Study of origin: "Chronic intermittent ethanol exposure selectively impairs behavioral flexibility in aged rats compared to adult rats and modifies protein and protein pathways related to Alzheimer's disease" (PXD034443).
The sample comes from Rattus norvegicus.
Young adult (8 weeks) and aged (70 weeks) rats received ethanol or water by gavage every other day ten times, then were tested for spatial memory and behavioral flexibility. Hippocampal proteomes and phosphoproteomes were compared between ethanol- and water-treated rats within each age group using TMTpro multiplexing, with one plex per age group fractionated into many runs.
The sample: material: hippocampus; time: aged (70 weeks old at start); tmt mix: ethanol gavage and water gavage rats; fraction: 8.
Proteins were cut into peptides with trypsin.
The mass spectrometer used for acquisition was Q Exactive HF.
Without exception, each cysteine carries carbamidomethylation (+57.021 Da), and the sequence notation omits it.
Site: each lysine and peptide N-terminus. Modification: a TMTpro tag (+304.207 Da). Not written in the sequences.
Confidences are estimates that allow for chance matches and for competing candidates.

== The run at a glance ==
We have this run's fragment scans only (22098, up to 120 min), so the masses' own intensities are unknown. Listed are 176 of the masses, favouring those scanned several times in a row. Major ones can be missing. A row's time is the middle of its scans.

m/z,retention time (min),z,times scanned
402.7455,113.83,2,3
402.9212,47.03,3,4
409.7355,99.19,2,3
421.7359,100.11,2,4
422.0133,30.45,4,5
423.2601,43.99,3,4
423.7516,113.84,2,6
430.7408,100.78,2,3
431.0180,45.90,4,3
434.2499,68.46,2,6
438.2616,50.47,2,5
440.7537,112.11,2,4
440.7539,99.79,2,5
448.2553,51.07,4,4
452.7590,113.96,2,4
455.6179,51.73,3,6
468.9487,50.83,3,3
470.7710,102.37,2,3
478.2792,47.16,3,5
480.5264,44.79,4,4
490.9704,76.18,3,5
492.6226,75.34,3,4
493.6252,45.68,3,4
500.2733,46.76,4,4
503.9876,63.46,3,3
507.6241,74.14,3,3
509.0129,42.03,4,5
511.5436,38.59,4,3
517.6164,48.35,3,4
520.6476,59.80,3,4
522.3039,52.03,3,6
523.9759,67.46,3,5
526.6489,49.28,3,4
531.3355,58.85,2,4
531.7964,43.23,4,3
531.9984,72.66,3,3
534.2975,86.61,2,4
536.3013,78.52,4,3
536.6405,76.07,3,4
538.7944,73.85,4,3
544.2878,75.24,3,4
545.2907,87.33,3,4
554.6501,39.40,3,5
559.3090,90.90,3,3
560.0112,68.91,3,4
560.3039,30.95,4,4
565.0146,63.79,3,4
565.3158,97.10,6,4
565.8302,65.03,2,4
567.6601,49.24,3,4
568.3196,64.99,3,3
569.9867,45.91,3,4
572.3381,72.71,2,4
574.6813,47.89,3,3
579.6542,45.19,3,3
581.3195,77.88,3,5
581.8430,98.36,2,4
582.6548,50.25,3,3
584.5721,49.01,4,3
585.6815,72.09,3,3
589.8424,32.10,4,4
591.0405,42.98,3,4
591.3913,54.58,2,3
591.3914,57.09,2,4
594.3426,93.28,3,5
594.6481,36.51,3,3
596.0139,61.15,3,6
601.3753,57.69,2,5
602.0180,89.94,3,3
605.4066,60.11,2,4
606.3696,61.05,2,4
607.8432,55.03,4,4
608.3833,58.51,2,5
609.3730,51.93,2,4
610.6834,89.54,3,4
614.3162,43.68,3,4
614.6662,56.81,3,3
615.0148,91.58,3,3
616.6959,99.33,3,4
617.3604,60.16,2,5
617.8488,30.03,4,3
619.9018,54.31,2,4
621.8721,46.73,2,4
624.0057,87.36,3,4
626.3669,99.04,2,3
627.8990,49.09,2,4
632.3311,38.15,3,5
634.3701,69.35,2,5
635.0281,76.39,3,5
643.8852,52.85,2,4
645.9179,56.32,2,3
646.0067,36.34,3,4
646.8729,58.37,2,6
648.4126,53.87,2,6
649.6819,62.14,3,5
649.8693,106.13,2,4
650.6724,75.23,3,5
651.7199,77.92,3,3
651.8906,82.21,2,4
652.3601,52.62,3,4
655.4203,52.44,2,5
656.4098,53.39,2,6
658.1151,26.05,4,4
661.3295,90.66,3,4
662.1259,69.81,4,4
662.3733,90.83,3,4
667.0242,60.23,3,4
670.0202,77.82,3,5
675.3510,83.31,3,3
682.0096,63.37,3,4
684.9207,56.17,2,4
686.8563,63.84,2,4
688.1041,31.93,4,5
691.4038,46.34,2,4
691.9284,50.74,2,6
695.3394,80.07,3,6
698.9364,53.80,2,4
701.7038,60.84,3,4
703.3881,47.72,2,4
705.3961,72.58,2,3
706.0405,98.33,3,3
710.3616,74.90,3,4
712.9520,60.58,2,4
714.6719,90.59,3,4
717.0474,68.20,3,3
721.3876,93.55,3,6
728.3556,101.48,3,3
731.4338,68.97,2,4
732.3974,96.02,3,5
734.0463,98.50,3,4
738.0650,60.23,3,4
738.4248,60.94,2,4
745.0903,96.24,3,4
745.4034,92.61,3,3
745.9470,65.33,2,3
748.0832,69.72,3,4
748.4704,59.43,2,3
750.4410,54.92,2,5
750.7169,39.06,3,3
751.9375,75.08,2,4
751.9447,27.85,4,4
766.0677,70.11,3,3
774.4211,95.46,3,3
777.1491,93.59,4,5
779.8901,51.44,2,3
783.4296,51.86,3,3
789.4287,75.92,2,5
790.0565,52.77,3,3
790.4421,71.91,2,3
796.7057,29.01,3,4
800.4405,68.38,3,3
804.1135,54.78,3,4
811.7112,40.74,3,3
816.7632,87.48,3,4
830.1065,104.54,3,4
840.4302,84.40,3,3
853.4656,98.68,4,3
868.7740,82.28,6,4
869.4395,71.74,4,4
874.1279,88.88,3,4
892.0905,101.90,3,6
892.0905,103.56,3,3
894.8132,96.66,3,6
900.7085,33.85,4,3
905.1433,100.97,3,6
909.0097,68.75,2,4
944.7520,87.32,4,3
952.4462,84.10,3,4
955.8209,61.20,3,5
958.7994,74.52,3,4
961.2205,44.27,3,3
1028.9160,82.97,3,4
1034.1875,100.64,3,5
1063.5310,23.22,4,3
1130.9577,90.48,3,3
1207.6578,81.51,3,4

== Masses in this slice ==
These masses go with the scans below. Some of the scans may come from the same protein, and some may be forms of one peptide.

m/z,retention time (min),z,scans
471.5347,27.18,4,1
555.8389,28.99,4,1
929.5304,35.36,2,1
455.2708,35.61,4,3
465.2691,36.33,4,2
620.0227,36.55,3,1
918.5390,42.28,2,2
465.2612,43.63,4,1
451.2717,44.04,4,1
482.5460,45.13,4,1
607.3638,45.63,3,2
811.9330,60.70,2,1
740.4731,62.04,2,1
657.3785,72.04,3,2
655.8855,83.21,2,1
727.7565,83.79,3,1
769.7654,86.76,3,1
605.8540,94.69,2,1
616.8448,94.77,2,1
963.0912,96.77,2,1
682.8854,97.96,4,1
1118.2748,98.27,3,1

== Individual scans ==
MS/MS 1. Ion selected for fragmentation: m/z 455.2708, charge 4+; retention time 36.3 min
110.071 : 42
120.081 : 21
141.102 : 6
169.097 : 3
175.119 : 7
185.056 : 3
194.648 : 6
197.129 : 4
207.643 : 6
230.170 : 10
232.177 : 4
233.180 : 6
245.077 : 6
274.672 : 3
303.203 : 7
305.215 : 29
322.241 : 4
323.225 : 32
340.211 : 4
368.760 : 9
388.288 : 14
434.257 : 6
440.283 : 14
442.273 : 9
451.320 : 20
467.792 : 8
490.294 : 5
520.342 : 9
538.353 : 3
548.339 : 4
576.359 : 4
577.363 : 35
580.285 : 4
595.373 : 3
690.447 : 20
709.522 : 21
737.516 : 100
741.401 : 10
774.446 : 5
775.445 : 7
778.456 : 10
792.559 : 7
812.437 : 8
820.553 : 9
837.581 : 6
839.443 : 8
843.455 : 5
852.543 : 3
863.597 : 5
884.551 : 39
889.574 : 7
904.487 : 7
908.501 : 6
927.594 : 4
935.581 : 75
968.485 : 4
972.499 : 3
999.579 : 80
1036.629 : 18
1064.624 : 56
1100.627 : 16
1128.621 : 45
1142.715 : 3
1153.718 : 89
Putative peptide: unassigned

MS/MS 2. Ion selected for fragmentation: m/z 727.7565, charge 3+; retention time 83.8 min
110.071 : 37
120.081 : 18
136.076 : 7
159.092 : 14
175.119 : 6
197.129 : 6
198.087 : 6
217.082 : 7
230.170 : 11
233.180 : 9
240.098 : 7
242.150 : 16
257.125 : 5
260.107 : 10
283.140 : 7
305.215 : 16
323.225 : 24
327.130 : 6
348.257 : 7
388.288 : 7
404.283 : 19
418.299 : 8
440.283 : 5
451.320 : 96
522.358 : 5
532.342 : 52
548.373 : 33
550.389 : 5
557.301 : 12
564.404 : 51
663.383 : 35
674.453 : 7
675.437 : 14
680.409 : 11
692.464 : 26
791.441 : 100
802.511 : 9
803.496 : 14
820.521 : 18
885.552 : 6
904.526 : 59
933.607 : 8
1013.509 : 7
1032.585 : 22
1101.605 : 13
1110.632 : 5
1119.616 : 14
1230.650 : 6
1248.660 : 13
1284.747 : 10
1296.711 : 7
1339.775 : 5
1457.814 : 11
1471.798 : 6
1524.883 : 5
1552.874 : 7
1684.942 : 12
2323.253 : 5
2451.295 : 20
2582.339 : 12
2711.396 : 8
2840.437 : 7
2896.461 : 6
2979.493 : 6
Putative peptide: VQMQLQSELQQLK - 0.99
Peak identities: [(217.082, "internal SE"), (242.150, "internal QL"), (257.125, "internal QQ"), (260.107, "internal QM"), (305.215, "whole tag"), (404.283, "b1"), (451.320, "y1"), (532.342, "b2"), (564.404, "y2"), (663.383, "b3"), (674.453, "y3-18"), (675.437, "y3-17"), (692.464, "y3"), (791.441, "b4"), (802.511, "y4-18"), (803.496, "y4-17"), (820.521, "y4"), (904.526, "b5"), (933.607, "y5"), (1032.585, "b6"), (1101.605, "b7-18"), (1119.616, "b7"), (1230.650, "b8-18"), (1248.660, "b8"), (1471.798, "b10-18")]

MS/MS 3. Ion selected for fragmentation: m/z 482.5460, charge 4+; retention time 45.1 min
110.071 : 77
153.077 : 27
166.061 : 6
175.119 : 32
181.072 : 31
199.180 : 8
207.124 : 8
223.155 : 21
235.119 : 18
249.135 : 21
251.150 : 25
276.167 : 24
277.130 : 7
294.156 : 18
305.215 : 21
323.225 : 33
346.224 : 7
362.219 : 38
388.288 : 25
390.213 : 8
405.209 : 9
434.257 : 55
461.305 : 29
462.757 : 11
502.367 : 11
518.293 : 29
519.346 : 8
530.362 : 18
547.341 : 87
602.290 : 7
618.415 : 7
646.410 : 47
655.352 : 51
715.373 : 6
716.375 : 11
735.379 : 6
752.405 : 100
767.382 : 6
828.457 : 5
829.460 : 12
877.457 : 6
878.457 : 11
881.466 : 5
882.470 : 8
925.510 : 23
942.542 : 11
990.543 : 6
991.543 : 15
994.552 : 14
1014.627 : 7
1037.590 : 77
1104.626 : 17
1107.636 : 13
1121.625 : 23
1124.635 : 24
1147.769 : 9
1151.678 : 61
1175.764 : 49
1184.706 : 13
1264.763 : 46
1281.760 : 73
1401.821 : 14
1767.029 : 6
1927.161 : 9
Putative peptide: ELVPKPHLETR - 0.99
Peak identities: [(110.071, "immonium H"), (175.119, "y1"), (207.124, "internal PH-28"), (223.155, "internal HL-28"), (235.119, "internal PH"), (251.150, "internal HL"), (276.167, "y2"), (305.215, "whole tag"), (405.209, "y3"), (434.257, "b1"), (502.367, "internal PK-28"), (518.293, "y4"), (519.346, "a2"), (530.362, "internal PK"), (547.341, "b2"), (618.415, "a3"), (646.410, "b3"), (655.352, "y5"), (735.379, "y6-17"), (752.405, "y6"), (1147.769, "a5"), (1175.764, "b5"), (1184.706, "y7"), (1281.760, "y8"), (1927.161, "prec")]

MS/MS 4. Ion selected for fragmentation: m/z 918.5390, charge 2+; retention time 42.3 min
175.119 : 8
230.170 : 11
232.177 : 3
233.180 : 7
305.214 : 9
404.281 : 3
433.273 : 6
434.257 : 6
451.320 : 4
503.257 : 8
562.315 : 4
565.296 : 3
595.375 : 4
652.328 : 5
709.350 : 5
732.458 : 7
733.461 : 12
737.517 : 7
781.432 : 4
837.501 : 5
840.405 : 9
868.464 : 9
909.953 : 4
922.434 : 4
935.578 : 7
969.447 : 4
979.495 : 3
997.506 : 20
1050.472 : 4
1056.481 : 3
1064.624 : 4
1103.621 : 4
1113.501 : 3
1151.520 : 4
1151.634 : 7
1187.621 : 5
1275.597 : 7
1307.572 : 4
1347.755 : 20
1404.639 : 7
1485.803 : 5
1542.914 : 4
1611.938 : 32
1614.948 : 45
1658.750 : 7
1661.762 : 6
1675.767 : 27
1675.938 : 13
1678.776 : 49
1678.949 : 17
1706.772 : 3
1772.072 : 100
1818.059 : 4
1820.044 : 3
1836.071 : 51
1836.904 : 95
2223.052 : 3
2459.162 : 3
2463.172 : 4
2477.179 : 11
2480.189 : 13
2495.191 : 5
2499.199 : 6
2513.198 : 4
Putative peptide: KM[Oxidation]DELGSK - 0.90
Peak identities: [(305.214, "whole tag"), (451.320, "y1"), (595.375, "y3"), (737.517, "b1"), (837.501, "y5"), (935.578, "b3-64"), (1064.624, "b4-64"), (1836.071, "prec")]

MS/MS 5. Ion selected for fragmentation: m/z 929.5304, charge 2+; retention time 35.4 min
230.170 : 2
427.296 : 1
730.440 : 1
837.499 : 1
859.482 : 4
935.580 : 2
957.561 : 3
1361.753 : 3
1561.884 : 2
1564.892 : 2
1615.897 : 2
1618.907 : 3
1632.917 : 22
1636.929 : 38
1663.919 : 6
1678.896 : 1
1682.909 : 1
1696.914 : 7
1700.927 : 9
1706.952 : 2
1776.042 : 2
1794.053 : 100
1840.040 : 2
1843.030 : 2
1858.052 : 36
Putative peptide: KM[Oxidation]DELGSK plus a sodium ion in place of a proton (+21.982 Da), site not determined - 0.40
Peak identities: [(859.482, "y5"), (935.580, "b3-64"), (1858.052, "prec")]

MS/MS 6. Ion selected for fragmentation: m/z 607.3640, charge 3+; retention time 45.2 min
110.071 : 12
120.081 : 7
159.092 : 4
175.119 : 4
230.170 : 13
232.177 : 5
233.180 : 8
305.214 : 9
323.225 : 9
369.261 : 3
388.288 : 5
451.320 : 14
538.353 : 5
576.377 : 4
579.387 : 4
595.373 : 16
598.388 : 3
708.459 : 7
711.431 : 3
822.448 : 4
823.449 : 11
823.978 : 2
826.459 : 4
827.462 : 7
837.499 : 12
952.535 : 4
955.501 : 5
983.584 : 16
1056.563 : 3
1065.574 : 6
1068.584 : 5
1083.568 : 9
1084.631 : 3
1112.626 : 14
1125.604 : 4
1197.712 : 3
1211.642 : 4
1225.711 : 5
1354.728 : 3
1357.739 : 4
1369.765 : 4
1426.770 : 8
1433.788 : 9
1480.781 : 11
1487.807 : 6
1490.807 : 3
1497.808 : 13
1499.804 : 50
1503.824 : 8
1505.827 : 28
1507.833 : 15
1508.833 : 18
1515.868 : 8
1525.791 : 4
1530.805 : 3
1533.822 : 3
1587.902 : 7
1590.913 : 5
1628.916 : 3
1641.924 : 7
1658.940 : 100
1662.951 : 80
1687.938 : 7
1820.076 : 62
Against scan 4, the neutral mass is about 15.99 Da lighter. Recurring here: that scan's y1, y3 and y5.
Putative peptide: KMDELGSK - 0.99
Peak identities: [(305.214, "whole tag"), (369.261, "b1^2+"), (451.320, "y1"), (538.353, "y2"), (595.373, "y3"), (708.459, "y4"), (837.499, "y5"), (952.535, "y6"), (983.584, "b3"), (1083.568, "y7"), (1084.631, "a4"), (1112.626, "b4"), (1197.712, "a5"), (1225.711, "b5"), (1369.765, "b7"), (1820.076, "prec")]

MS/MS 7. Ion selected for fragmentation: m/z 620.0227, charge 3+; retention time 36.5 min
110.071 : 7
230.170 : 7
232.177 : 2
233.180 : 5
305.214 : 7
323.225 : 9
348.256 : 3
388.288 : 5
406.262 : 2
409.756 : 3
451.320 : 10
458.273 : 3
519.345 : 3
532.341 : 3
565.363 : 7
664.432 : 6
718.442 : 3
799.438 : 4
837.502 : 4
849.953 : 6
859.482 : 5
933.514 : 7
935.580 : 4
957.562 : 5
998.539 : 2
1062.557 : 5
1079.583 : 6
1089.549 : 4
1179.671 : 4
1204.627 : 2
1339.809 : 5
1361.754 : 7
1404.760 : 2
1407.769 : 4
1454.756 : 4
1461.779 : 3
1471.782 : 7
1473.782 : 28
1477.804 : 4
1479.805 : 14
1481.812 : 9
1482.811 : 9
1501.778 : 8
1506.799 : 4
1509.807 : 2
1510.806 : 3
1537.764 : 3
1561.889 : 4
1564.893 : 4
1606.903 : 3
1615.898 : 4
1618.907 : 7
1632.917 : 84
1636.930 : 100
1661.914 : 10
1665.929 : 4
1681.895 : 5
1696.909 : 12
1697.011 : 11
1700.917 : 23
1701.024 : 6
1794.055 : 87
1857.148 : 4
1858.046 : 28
Putative peptide: unassigned

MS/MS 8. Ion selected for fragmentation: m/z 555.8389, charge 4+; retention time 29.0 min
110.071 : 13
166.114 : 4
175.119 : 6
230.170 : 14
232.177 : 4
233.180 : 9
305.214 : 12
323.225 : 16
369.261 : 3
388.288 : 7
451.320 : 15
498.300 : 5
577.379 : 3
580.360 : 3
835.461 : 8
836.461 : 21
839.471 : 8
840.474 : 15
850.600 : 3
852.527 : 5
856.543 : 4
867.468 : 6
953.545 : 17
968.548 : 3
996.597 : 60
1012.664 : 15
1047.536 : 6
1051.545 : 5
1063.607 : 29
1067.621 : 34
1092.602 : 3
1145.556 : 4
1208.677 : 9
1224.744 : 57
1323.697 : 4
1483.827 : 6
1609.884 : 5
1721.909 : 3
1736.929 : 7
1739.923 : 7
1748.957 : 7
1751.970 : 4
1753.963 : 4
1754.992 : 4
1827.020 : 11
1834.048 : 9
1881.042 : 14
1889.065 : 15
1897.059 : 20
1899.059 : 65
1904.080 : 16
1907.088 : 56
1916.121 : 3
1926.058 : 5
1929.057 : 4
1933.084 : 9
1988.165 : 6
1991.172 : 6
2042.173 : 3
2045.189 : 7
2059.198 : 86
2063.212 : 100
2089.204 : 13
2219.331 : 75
Putative peptide: KGSDPDKEK - 0.99
Peak identities: [(305.214, "whole tag"), (369.261, "b1^2+"), (451.320, "y1"), (580.360, "y2"), (996.597, "b4"), (1012.664, "y3"), (1208.677, "b6"), (1224.744, "y5"), (1483.827, "y8")]

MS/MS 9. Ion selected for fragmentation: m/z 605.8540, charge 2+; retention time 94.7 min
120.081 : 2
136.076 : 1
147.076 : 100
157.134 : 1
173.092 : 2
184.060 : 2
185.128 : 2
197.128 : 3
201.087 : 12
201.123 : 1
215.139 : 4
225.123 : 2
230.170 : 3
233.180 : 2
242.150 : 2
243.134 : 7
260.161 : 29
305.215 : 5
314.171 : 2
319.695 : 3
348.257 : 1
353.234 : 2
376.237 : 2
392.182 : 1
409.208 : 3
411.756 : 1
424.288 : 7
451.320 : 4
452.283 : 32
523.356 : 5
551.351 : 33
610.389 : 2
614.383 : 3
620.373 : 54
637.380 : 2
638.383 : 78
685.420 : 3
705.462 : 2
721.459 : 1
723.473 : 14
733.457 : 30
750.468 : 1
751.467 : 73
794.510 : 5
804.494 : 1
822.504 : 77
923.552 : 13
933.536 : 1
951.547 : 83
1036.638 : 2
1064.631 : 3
Putative peptide: FVSLAELQ - 0.99
Peak identities: [(120.081, "immonium F"), (147.076, "y1"), (157.134, "internal LA-28"), (173.092, "internal AE-28"), (185.128, "internal LA"), (201.087, "internal AE"), (201.123, "internal SL"), (242.150, "y2-18"), (243.134, "y2-17"), (260.161, "y2"), (305.215, "whole tag"), (314.171, "internal LAE"), (424.288, "a1"), (452.283, "b1"), (523.356, "a2"), (551.351, "b2"), (610.389, "a3"), (620.373, "b3-18"), (638.383, "b3"), (723.473, "a4"), (733.457, "b4-18"), (751.467, "b4"), (794.510, "a5"), (804.494, "b5-18"), (822.504, "b5"), (923.552, "a6"), (933.536, "b6-18"), (951.547, "b6"), (1036.638, "a7"), (1064.631, "b7")]

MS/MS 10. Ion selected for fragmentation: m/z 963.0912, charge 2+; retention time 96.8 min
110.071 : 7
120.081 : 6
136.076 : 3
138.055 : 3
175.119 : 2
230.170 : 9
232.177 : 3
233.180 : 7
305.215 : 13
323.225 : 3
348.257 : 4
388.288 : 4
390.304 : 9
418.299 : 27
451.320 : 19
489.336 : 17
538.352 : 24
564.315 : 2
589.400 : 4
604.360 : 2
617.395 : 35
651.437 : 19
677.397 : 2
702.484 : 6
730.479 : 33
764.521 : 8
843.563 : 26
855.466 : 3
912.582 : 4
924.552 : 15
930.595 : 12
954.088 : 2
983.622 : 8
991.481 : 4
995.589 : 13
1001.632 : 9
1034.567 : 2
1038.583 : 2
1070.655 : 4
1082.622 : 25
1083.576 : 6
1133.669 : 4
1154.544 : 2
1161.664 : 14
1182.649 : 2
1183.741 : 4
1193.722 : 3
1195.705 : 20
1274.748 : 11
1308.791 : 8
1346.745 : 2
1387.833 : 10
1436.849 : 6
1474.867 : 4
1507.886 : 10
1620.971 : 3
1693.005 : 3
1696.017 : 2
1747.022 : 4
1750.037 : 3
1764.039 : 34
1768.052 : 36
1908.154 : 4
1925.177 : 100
Putative peptide: LAQILSACILSK - 0.99
Peak identities: [(305.215, "whole tag"), (390.304, "a1"), (418.299, "b1"), (451.320, "y1"), (489.336, "b2"), (538.352, "y2"), (589.400, "a3"), (617.395, "b3"), (651.437, "y3"), (702.484, "a4"), (730.479, "b4"), (764.521, "y4"), (843.563, "b5"), (912.582, "b6-18"), (924.552, "y5"), (930.595, "b6"), (954.088, "prec-18^2+"), (983.622, "b7-18"), (995.589, "y6"), (1001.632, "b7"), (1082.622, "y7"), (1133.669, "a8"), (1161.664, "b8"), (1195.705, "y8"), (1274.748, "b9"), (1308.791, "y9"), (1387.833, "b10"), (1436.849, "y10"), (1474.867, "b11"), (1507.886, "y11"), (1925.177, "prec")]

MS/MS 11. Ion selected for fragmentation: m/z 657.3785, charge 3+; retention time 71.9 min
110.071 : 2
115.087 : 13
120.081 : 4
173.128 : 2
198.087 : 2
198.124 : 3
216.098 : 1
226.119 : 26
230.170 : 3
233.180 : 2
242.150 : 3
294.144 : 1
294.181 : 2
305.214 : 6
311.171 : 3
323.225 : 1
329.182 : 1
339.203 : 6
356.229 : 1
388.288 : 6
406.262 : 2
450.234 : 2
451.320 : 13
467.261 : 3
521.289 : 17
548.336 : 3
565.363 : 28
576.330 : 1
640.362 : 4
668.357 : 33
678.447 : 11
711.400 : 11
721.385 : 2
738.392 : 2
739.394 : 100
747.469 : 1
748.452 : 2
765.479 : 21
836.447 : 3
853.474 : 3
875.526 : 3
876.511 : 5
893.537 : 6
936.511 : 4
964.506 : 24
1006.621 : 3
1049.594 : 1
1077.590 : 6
Putative peptide: TDFAPQLQSLNK - 0.99
Peak identities: [(120.081, "immonium F"), (198.087, "internal QS-18"), (198.124, "internal PQ-28"), (216.098, "internal QS"), (226.119, "internal PQ"), (242.150, "internal QL"), (305.214, "whole tag"), (311.171, "internal LQS-18"), (329.182, "internal LQS"), (339.203, "internal PQL"), (406.262, "b1"), (451.320, "y1"), (467.261, "internal PQLQ"), (521.289, "b2"), (548.336, "y2-17"), (565.363, "y2"), (640.362, "a3"), (668.357, "b3"), (678.447, "y3"), (711.400, "a4"), (721.385, "b4-18"), (739.394, "b4"), (747.469, "y4-18"), (748.452, "y4-17"), (765.479, "y4"), (836.447, "b5"), (875.526, "y5-18"), (876.511, "y5-17"), (893.537, "y5"), (936.511, "a6"), (964.506, "b6"), (1006.621, "y6"), (1049.594, "a7"), (1077.590, "b7")]

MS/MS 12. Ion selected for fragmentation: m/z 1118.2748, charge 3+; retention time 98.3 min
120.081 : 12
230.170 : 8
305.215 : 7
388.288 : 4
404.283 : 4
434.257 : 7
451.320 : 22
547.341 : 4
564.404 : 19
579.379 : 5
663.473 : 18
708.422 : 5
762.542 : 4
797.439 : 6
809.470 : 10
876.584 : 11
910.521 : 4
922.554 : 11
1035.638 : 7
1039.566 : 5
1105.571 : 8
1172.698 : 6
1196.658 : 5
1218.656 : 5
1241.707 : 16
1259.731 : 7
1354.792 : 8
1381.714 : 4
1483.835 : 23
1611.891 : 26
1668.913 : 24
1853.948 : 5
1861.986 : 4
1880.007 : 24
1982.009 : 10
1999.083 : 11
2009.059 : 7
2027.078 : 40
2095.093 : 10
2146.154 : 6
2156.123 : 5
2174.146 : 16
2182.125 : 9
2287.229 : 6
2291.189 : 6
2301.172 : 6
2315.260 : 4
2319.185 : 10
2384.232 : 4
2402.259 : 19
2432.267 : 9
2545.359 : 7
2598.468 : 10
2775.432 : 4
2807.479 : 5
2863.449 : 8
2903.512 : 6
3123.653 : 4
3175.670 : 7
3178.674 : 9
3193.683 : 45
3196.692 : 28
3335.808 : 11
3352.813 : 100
Putative peptide: unidentified

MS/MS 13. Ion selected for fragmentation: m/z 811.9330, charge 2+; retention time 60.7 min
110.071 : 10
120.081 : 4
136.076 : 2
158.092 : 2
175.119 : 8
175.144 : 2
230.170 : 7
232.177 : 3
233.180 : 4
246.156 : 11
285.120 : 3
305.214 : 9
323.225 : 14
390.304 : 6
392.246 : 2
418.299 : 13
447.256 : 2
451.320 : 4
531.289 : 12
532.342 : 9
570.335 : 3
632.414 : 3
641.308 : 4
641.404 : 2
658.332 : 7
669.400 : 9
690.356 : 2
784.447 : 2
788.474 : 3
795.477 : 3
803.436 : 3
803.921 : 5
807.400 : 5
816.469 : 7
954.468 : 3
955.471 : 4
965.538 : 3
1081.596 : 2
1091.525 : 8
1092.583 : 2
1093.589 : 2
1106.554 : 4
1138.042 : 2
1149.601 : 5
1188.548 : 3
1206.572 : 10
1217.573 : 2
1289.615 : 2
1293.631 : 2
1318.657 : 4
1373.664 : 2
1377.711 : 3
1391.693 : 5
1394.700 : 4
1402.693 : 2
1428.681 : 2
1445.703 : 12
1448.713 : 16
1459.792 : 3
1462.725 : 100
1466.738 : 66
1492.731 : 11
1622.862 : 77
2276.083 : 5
Putative peptide: LNHFFEGVEAR - 0.99
Peak identities: [(110.071, "immonium H"), (120.081, "immonium F"), (158.092, "y1-17"), (175.119, "y1"), (246.156, "y2"), (305.214, "whole tag"), (390.304, "a1"), (418.299, "b1"), (531.289, "y5"), (532.342, "b2"), (641.404, "a3"), (669.400, "b3"), (788.474, "a4"), (807.400, "y7"), (816.469, "b4"), (954.468, "y8"), (1091.525, "y9"), (1092.583, "b6"), (1093.589, "b6 13C"), (1149.601, "b7"), (1188.548, "y10-17"), (1377.711, "b9"), (1622.862, "prec")]

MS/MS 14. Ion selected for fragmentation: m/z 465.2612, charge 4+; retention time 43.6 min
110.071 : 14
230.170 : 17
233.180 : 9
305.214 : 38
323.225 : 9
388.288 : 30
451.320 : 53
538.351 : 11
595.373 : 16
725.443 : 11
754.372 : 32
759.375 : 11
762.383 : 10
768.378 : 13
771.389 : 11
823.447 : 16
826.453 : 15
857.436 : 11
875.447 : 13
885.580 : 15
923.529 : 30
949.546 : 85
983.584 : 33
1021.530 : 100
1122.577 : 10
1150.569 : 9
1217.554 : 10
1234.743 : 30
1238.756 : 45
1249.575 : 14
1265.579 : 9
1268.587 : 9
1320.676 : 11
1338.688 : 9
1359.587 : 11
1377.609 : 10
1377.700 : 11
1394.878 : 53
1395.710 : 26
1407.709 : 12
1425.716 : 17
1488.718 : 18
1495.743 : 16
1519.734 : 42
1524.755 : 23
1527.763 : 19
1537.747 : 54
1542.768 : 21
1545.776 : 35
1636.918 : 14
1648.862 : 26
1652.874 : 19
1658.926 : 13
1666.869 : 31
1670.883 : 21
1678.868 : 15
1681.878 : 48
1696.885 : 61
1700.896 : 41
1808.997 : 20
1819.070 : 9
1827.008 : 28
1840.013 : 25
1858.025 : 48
Putative peptide: KMDELGSK plus a calcium ion in place of two protons (+37.947 Da), site not determined - 0.40
Peak identities: [(305.214, "whole tag"), (451.320, "y1"), (538.351, "y2"), (595.373, "y3"), (857.436, "y5-18"), (875.447, "y5"), (983.584, "b3"), (1122.577, "a4"), (1150.569, "b4"), (1320.676, "b6"), (1407.709, "b7"), (1858.025, "prec")]

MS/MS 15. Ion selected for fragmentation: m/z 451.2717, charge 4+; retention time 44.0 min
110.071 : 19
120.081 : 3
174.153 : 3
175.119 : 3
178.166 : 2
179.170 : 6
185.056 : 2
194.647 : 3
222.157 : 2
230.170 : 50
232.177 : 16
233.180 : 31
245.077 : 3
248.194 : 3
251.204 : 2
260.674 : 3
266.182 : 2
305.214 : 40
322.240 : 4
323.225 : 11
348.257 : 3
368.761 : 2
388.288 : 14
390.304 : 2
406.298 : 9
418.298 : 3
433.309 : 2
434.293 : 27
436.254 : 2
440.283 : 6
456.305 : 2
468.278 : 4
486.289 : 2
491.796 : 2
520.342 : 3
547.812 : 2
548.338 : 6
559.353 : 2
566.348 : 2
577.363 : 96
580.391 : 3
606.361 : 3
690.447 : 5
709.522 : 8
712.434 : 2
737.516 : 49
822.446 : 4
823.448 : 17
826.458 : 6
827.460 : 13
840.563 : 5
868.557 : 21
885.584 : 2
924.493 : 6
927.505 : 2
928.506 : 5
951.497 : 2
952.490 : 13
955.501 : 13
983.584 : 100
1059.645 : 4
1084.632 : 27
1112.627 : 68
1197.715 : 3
Compared with scan 6, the neutral mass is about 18.01 Da lighter. Recurring here: that scan's b3 and b4. Moved by the same mass: scan 6's y2 to 520.342, y3 to 577.363, y4 to 690.447.
Putative peptide: KMDELGS[Dehydrated]K - 0.90
Peak identities: [(245.077, "internal DE"), (260.674, "y2^2+"), (305.214, "whole tag"), (433.309, "y1-18"), (434.293, "y1-17"), (520.342, "y2"), (547.812, "b4-18^2+"), (559.353, "y3-18"), (577.363, "y3"), (690.447, "y4"), (709.522, "a1"), (737.516, "b1"), (840.563, "a2"), (868.557, "b2"), (983.584, "b3"), (1084.632, "a4"), (1112.627, "b4")]

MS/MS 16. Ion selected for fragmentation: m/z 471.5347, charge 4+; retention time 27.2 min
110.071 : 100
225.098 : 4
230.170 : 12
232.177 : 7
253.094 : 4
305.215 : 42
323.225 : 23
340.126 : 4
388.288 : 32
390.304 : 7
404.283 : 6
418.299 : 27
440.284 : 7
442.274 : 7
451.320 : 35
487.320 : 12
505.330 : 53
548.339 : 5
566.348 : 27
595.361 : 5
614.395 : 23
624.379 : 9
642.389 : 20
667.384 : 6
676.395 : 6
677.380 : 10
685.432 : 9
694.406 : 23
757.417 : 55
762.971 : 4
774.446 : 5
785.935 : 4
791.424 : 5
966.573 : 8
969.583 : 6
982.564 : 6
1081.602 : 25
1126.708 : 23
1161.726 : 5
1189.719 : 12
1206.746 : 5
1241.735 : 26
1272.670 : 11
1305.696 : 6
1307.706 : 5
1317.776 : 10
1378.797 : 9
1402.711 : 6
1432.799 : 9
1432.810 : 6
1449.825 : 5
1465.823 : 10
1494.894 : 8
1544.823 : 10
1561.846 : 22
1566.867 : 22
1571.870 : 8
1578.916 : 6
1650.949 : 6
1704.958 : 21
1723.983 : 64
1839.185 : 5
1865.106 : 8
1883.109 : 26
Putative peptide: ISHDKQDK - 0.99
Peak identities: [(110.071, "immonium H"), (225.098, "internal SH"), (253.094, "internal HD"), (305.215, "whole tag"), (340.126, "internal SHD"), (390.304, "a1"), (418.299, "b1"), (451.320, "y1"), (487.320, "b2-18"), (505.330, "b2"), (548.339, "y2-18"), (566.348, "y2"), (595.361, "b5^2+"), (614.395, "a3"), (624.379, "b3-18"), (642.389, "b3"), (676.395, "y3-18"), (677.380, "y3-17"), (694.406, "y3"), (757.417, "b4"), (791.424, "internal DKQD"), (1126.708, "y4"), (1161.726, "a5"), (1189.719, "b5"), (1241.735, "y5"), (1317.776, "b6"), (1378.797, "y6"), (1432.799, "b7"), (1465.823, "y7"), (1883.109, "prec")]

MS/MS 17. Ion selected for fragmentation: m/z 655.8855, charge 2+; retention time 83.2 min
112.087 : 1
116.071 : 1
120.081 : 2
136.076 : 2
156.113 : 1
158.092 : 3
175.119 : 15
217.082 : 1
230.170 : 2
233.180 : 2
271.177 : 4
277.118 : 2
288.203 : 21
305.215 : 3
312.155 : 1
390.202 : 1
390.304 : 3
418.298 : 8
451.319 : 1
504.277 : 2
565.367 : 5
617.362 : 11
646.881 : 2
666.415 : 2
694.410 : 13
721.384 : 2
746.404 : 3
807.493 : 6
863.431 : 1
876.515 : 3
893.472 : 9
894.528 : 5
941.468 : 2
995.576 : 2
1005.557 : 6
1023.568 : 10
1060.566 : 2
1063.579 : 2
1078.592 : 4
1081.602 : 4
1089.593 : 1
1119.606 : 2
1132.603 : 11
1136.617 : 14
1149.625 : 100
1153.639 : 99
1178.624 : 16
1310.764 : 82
Putative peptide: LFELSELR - 0.99
Peak identities: [(112.087, "immonium R-17"), (120.081, "immonium F"), (158.092, "y1-17"), (175.119, "y1"), (271.177, "y2-17"), (288.203, "y2"), (305.215, "whole tag"), (390.202, "internal FEL"), (390.304, "a1"), (418.298, "b1"), (504.277, "y4"), (565.367, "b2"), (617.362, "y5"), (646.881, "prec-18^2+"), (666.415, "a3"), (694.410, "b3"), (746.404, "y6"), (807.493, "b4"), (876.515, "b5-18"), (893.472, "y7"), (894.528, "b5"), (995.576, "a6"), (1005.557, "b6-18"), (1023.568, "b6"), (1310.764, "prec")]

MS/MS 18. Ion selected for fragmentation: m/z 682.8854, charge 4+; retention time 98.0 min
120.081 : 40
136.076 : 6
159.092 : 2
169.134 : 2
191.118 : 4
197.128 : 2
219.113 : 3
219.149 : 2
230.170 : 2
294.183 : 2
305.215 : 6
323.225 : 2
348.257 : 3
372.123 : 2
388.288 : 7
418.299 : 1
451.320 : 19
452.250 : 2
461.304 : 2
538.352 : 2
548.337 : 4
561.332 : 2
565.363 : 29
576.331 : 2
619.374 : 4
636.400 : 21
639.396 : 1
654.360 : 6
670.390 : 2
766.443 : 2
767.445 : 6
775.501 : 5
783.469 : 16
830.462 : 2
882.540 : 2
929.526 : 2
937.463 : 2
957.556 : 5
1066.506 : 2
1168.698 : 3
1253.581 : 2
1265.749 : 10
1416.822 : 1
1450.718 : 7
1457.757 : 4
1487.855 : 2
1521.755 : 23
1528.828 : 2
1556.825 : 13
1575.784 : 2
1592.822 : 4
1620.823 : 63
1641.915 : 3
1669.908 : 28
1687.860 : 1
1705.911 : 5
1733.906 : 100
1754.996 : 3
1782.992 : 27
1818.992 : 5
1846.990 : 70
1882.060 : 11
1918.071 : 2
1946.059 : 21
Putative peptide: M[Oxidation]LQEDELRDAVLLVFANK - 0.99
Peak identities: [(120.081, "immonium F"), (191.118, "internal FA-28"), (219.113, "internal FA"), (305.215, "whole tag"), (451.320, "y1"), (452.250, "b1"), (548.337, "y2-17"), (565.363, "y2"), (619.374, "y3-17"), (636.400, "y3"), (766.443, "y4-17"), (783.469, "y4"), (882.540, "y5"), (937.463, "b5"), (1066.506, "b6"), (1450.718, "b9"), (1457.757, "b10-64"), (1521.755, "b10"), (1556.825, "b11-64"), (1592.822, "a11"), (1620.823, "b11"), (1669.908, "b12-64"), (1705.911, "a12"), (1733.906, "b12"), (1782.992, "b13-64"), (1818.992, "a13"), (1846.990, "b13"), (1882.060, "b14-64"), (1918.071, "a14"), (1946.059, "b14")]

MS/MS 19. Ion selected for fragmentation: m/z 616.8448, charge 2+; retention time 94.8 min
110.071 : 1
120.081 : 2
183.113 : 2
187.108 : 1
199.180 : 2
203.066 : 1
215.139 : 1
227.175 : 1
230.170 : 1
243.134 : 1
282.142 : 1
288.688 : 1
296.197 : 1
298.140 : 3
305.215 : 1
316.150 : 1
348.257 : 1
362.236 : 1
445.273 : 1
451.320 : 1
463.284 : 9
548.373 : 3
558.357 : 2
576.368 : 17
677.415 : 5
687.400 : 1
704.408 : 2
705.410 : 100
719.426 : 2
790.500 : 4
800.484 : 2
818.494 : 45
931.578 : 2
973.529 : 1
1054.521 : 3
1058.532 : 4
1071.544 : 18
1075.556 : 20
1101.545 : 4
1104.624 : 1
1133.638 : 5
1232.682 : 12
Putative peptide: not identified

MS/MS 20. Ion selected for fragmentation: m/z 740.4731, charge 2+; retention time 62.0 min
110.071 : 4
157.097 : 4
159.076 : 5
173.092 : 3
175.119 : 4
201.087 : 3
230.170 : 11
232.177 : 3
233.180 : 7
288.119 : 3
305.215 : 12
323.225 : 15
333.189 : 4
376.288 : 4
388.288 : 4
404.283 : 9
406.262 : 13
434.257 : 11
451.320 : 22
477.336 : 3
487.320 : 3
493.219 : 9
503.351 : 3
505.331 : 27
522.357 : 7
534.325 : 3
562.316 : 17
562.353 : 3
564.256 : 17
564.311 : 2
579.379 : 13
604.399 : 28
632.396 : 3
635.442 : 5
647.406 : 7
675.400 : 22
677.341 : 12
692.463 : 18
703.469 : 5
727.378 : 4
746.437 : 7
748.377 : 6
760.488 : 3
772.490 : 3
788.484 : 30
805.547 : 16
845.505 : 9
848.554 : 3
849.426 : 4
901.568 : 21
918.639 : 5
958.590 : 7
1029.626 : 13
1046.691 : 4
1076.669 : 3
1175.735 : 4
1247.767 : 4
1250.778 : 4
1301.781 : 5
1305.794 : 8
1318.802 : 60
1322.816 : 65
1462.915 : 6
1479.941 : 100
Putative peptide: VVENVIAK - 0.95
Peak identities: [(305.215, "whole tag"), (376.288, "a1"), (404.283, "b1"), (451.320, "y1"), (503.351, "b2"), (505.331, "y2-17"), (522.357, "y2"), (604.399, "a3"), (632.396, "b3"), (635.442, "y3"), (746.437, "b4"), (845.505, "b5"), (848.554, "y5"), (958.590, "b6"), (1029.626, "b7"), (1076.669, "y7"), (1479.941, "prec")]
Another precursor seems to contribute: EQILLQK (2+), giving b2 562.316, y2 579.379, b3 675.400, y3 692.463, b4 788.484, y4 805.547, b5 901.568, y6 1046.691

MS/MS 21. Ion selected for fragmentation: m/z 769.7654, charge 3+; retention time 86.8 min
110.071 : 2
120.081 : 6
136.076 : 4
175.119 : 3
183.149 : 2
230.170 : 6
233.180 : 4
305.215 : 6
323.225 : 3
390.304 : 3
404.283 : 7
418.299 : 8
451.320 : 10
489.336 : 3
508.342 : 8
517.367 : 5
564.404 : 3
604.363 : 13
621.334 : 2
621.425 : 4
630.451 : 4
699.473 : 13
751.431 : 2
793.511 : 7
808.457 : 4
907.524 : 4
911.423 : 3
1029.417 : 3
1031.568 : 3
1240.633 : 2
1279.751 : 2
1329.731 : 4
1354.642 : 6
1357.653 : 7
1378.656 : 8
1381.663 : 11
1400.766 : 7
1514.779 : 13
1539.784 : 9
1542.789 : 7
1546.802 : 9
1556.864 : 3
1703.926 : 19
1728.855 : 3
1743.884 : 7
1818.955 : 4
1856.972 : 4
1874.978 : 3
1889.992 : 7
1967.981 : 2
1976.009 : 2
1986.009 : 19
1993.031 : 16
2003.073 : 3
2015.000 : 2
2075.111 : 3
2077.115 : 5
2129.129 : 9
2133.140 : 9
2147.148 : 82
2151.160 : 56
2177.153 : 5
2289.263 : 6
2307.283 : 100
Putative peptide: none found

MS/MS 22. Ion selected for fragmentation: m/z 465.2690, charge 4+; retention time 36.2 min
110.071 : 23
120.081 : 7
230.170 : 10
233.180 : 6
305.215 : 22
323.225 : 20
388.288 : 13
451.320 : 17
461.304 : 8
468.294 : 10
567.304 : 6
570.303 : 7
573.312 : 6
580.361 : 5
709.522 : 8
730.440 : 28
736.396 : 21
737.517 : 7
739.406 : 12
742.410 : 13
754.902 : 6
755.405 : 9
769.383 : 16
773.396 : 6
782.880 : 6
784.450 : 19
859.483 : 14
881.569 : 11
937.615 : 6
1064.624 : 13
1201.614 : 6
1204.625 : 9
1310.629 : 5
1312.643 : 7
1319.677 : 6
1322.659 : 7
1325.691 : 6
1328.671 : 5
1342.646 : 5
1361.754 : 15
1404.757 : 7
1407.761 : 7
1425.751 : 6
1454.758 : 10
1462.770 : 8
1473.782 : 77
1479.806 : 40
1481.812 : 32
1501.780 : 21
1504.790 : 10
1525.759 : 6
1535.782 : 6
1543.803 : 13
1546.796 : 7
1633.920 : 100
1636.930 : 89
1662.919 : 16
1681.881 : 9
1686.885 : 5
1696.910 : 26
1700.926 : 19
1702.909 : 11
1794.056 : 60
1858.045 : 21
Putative peptide: none found

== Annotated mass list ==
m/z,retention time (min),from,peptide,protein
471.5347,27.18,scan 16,ISHDKQDK,Prex2
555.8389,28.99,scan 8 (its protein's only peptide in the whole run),KGSDPDKEK,Agap1 (rests on one peptide)
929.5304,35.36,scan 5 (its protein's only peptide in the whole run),KM[Oxidation]DELGSK with a sodium ion in place of a proton (+21.982 Da); the site is not settled (only a guess),"Cldn11, if the peptide is right (rests on one peptide)"
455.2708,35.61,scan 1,unlabelled,-
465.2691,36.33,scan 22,unlabelled,-
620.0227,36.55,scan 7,unlabelled,-
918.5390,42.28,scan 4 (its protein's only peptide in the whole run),KM[Oxidation]DELGSK,Cldn11 (rests on one peptide)
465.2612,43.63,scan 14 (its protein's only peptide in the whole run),"KMDELGSK, carrying a calcium ion in place of two protons (+37.947 Da) at an undetermined site (only a guess)","Cldn11, if the peptide is right (rests on one peptide)"
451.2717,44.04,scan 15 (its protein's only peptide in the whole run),KMDELGS[Dehydrated]K,Cldn11 (rests on one peptide)
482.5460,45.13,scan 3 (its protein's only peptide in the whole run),ELVPKPHLETR,Snx19 (rests on one peptide)
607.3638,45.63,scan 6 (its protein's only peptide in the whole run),KMDELGSK,Cldn11 (rests on one peptide)
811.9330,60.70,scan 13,LNHFFEGVEAR,Exoc1
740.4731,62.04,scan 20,VVENVIAK,Prex2
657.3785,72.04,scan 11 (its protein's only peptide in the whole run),TDFAPQLQSLNK,Bphl (rests on one peptide)
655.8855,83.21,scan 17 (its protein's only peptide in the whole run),LFELSELR,Homer3 (rests on one peptide)
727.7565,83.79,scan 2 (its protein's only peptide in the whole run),VQMQLQSELQQLK,Ccdc136 (rests on one peptide)
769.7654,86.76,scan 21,unlabelled,-
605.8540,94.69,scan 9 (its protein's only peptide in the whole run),FVSLAELQ,Ephx1 (rests on one peptide)
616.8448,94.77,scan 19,unlabelled,-
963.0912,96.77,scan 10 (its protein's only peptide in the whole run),LAQILSACILSK,Porcn (rests on one peptide)
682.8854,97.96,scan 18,M[Oxidation]LQEDELRDAVLLVFANK,Arf5
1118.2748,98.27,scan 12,unlabelled,-

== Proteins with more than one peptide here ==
- Scans 16 and 20: 2 peptides of Phosphatidylinositol-3,4,5-trisphosphate-dependent Rac exchange factor 2 (Prex2, A0ABK0L6V7). These scans cover residues 577-584 and 1142-1149 of its 1598 residues.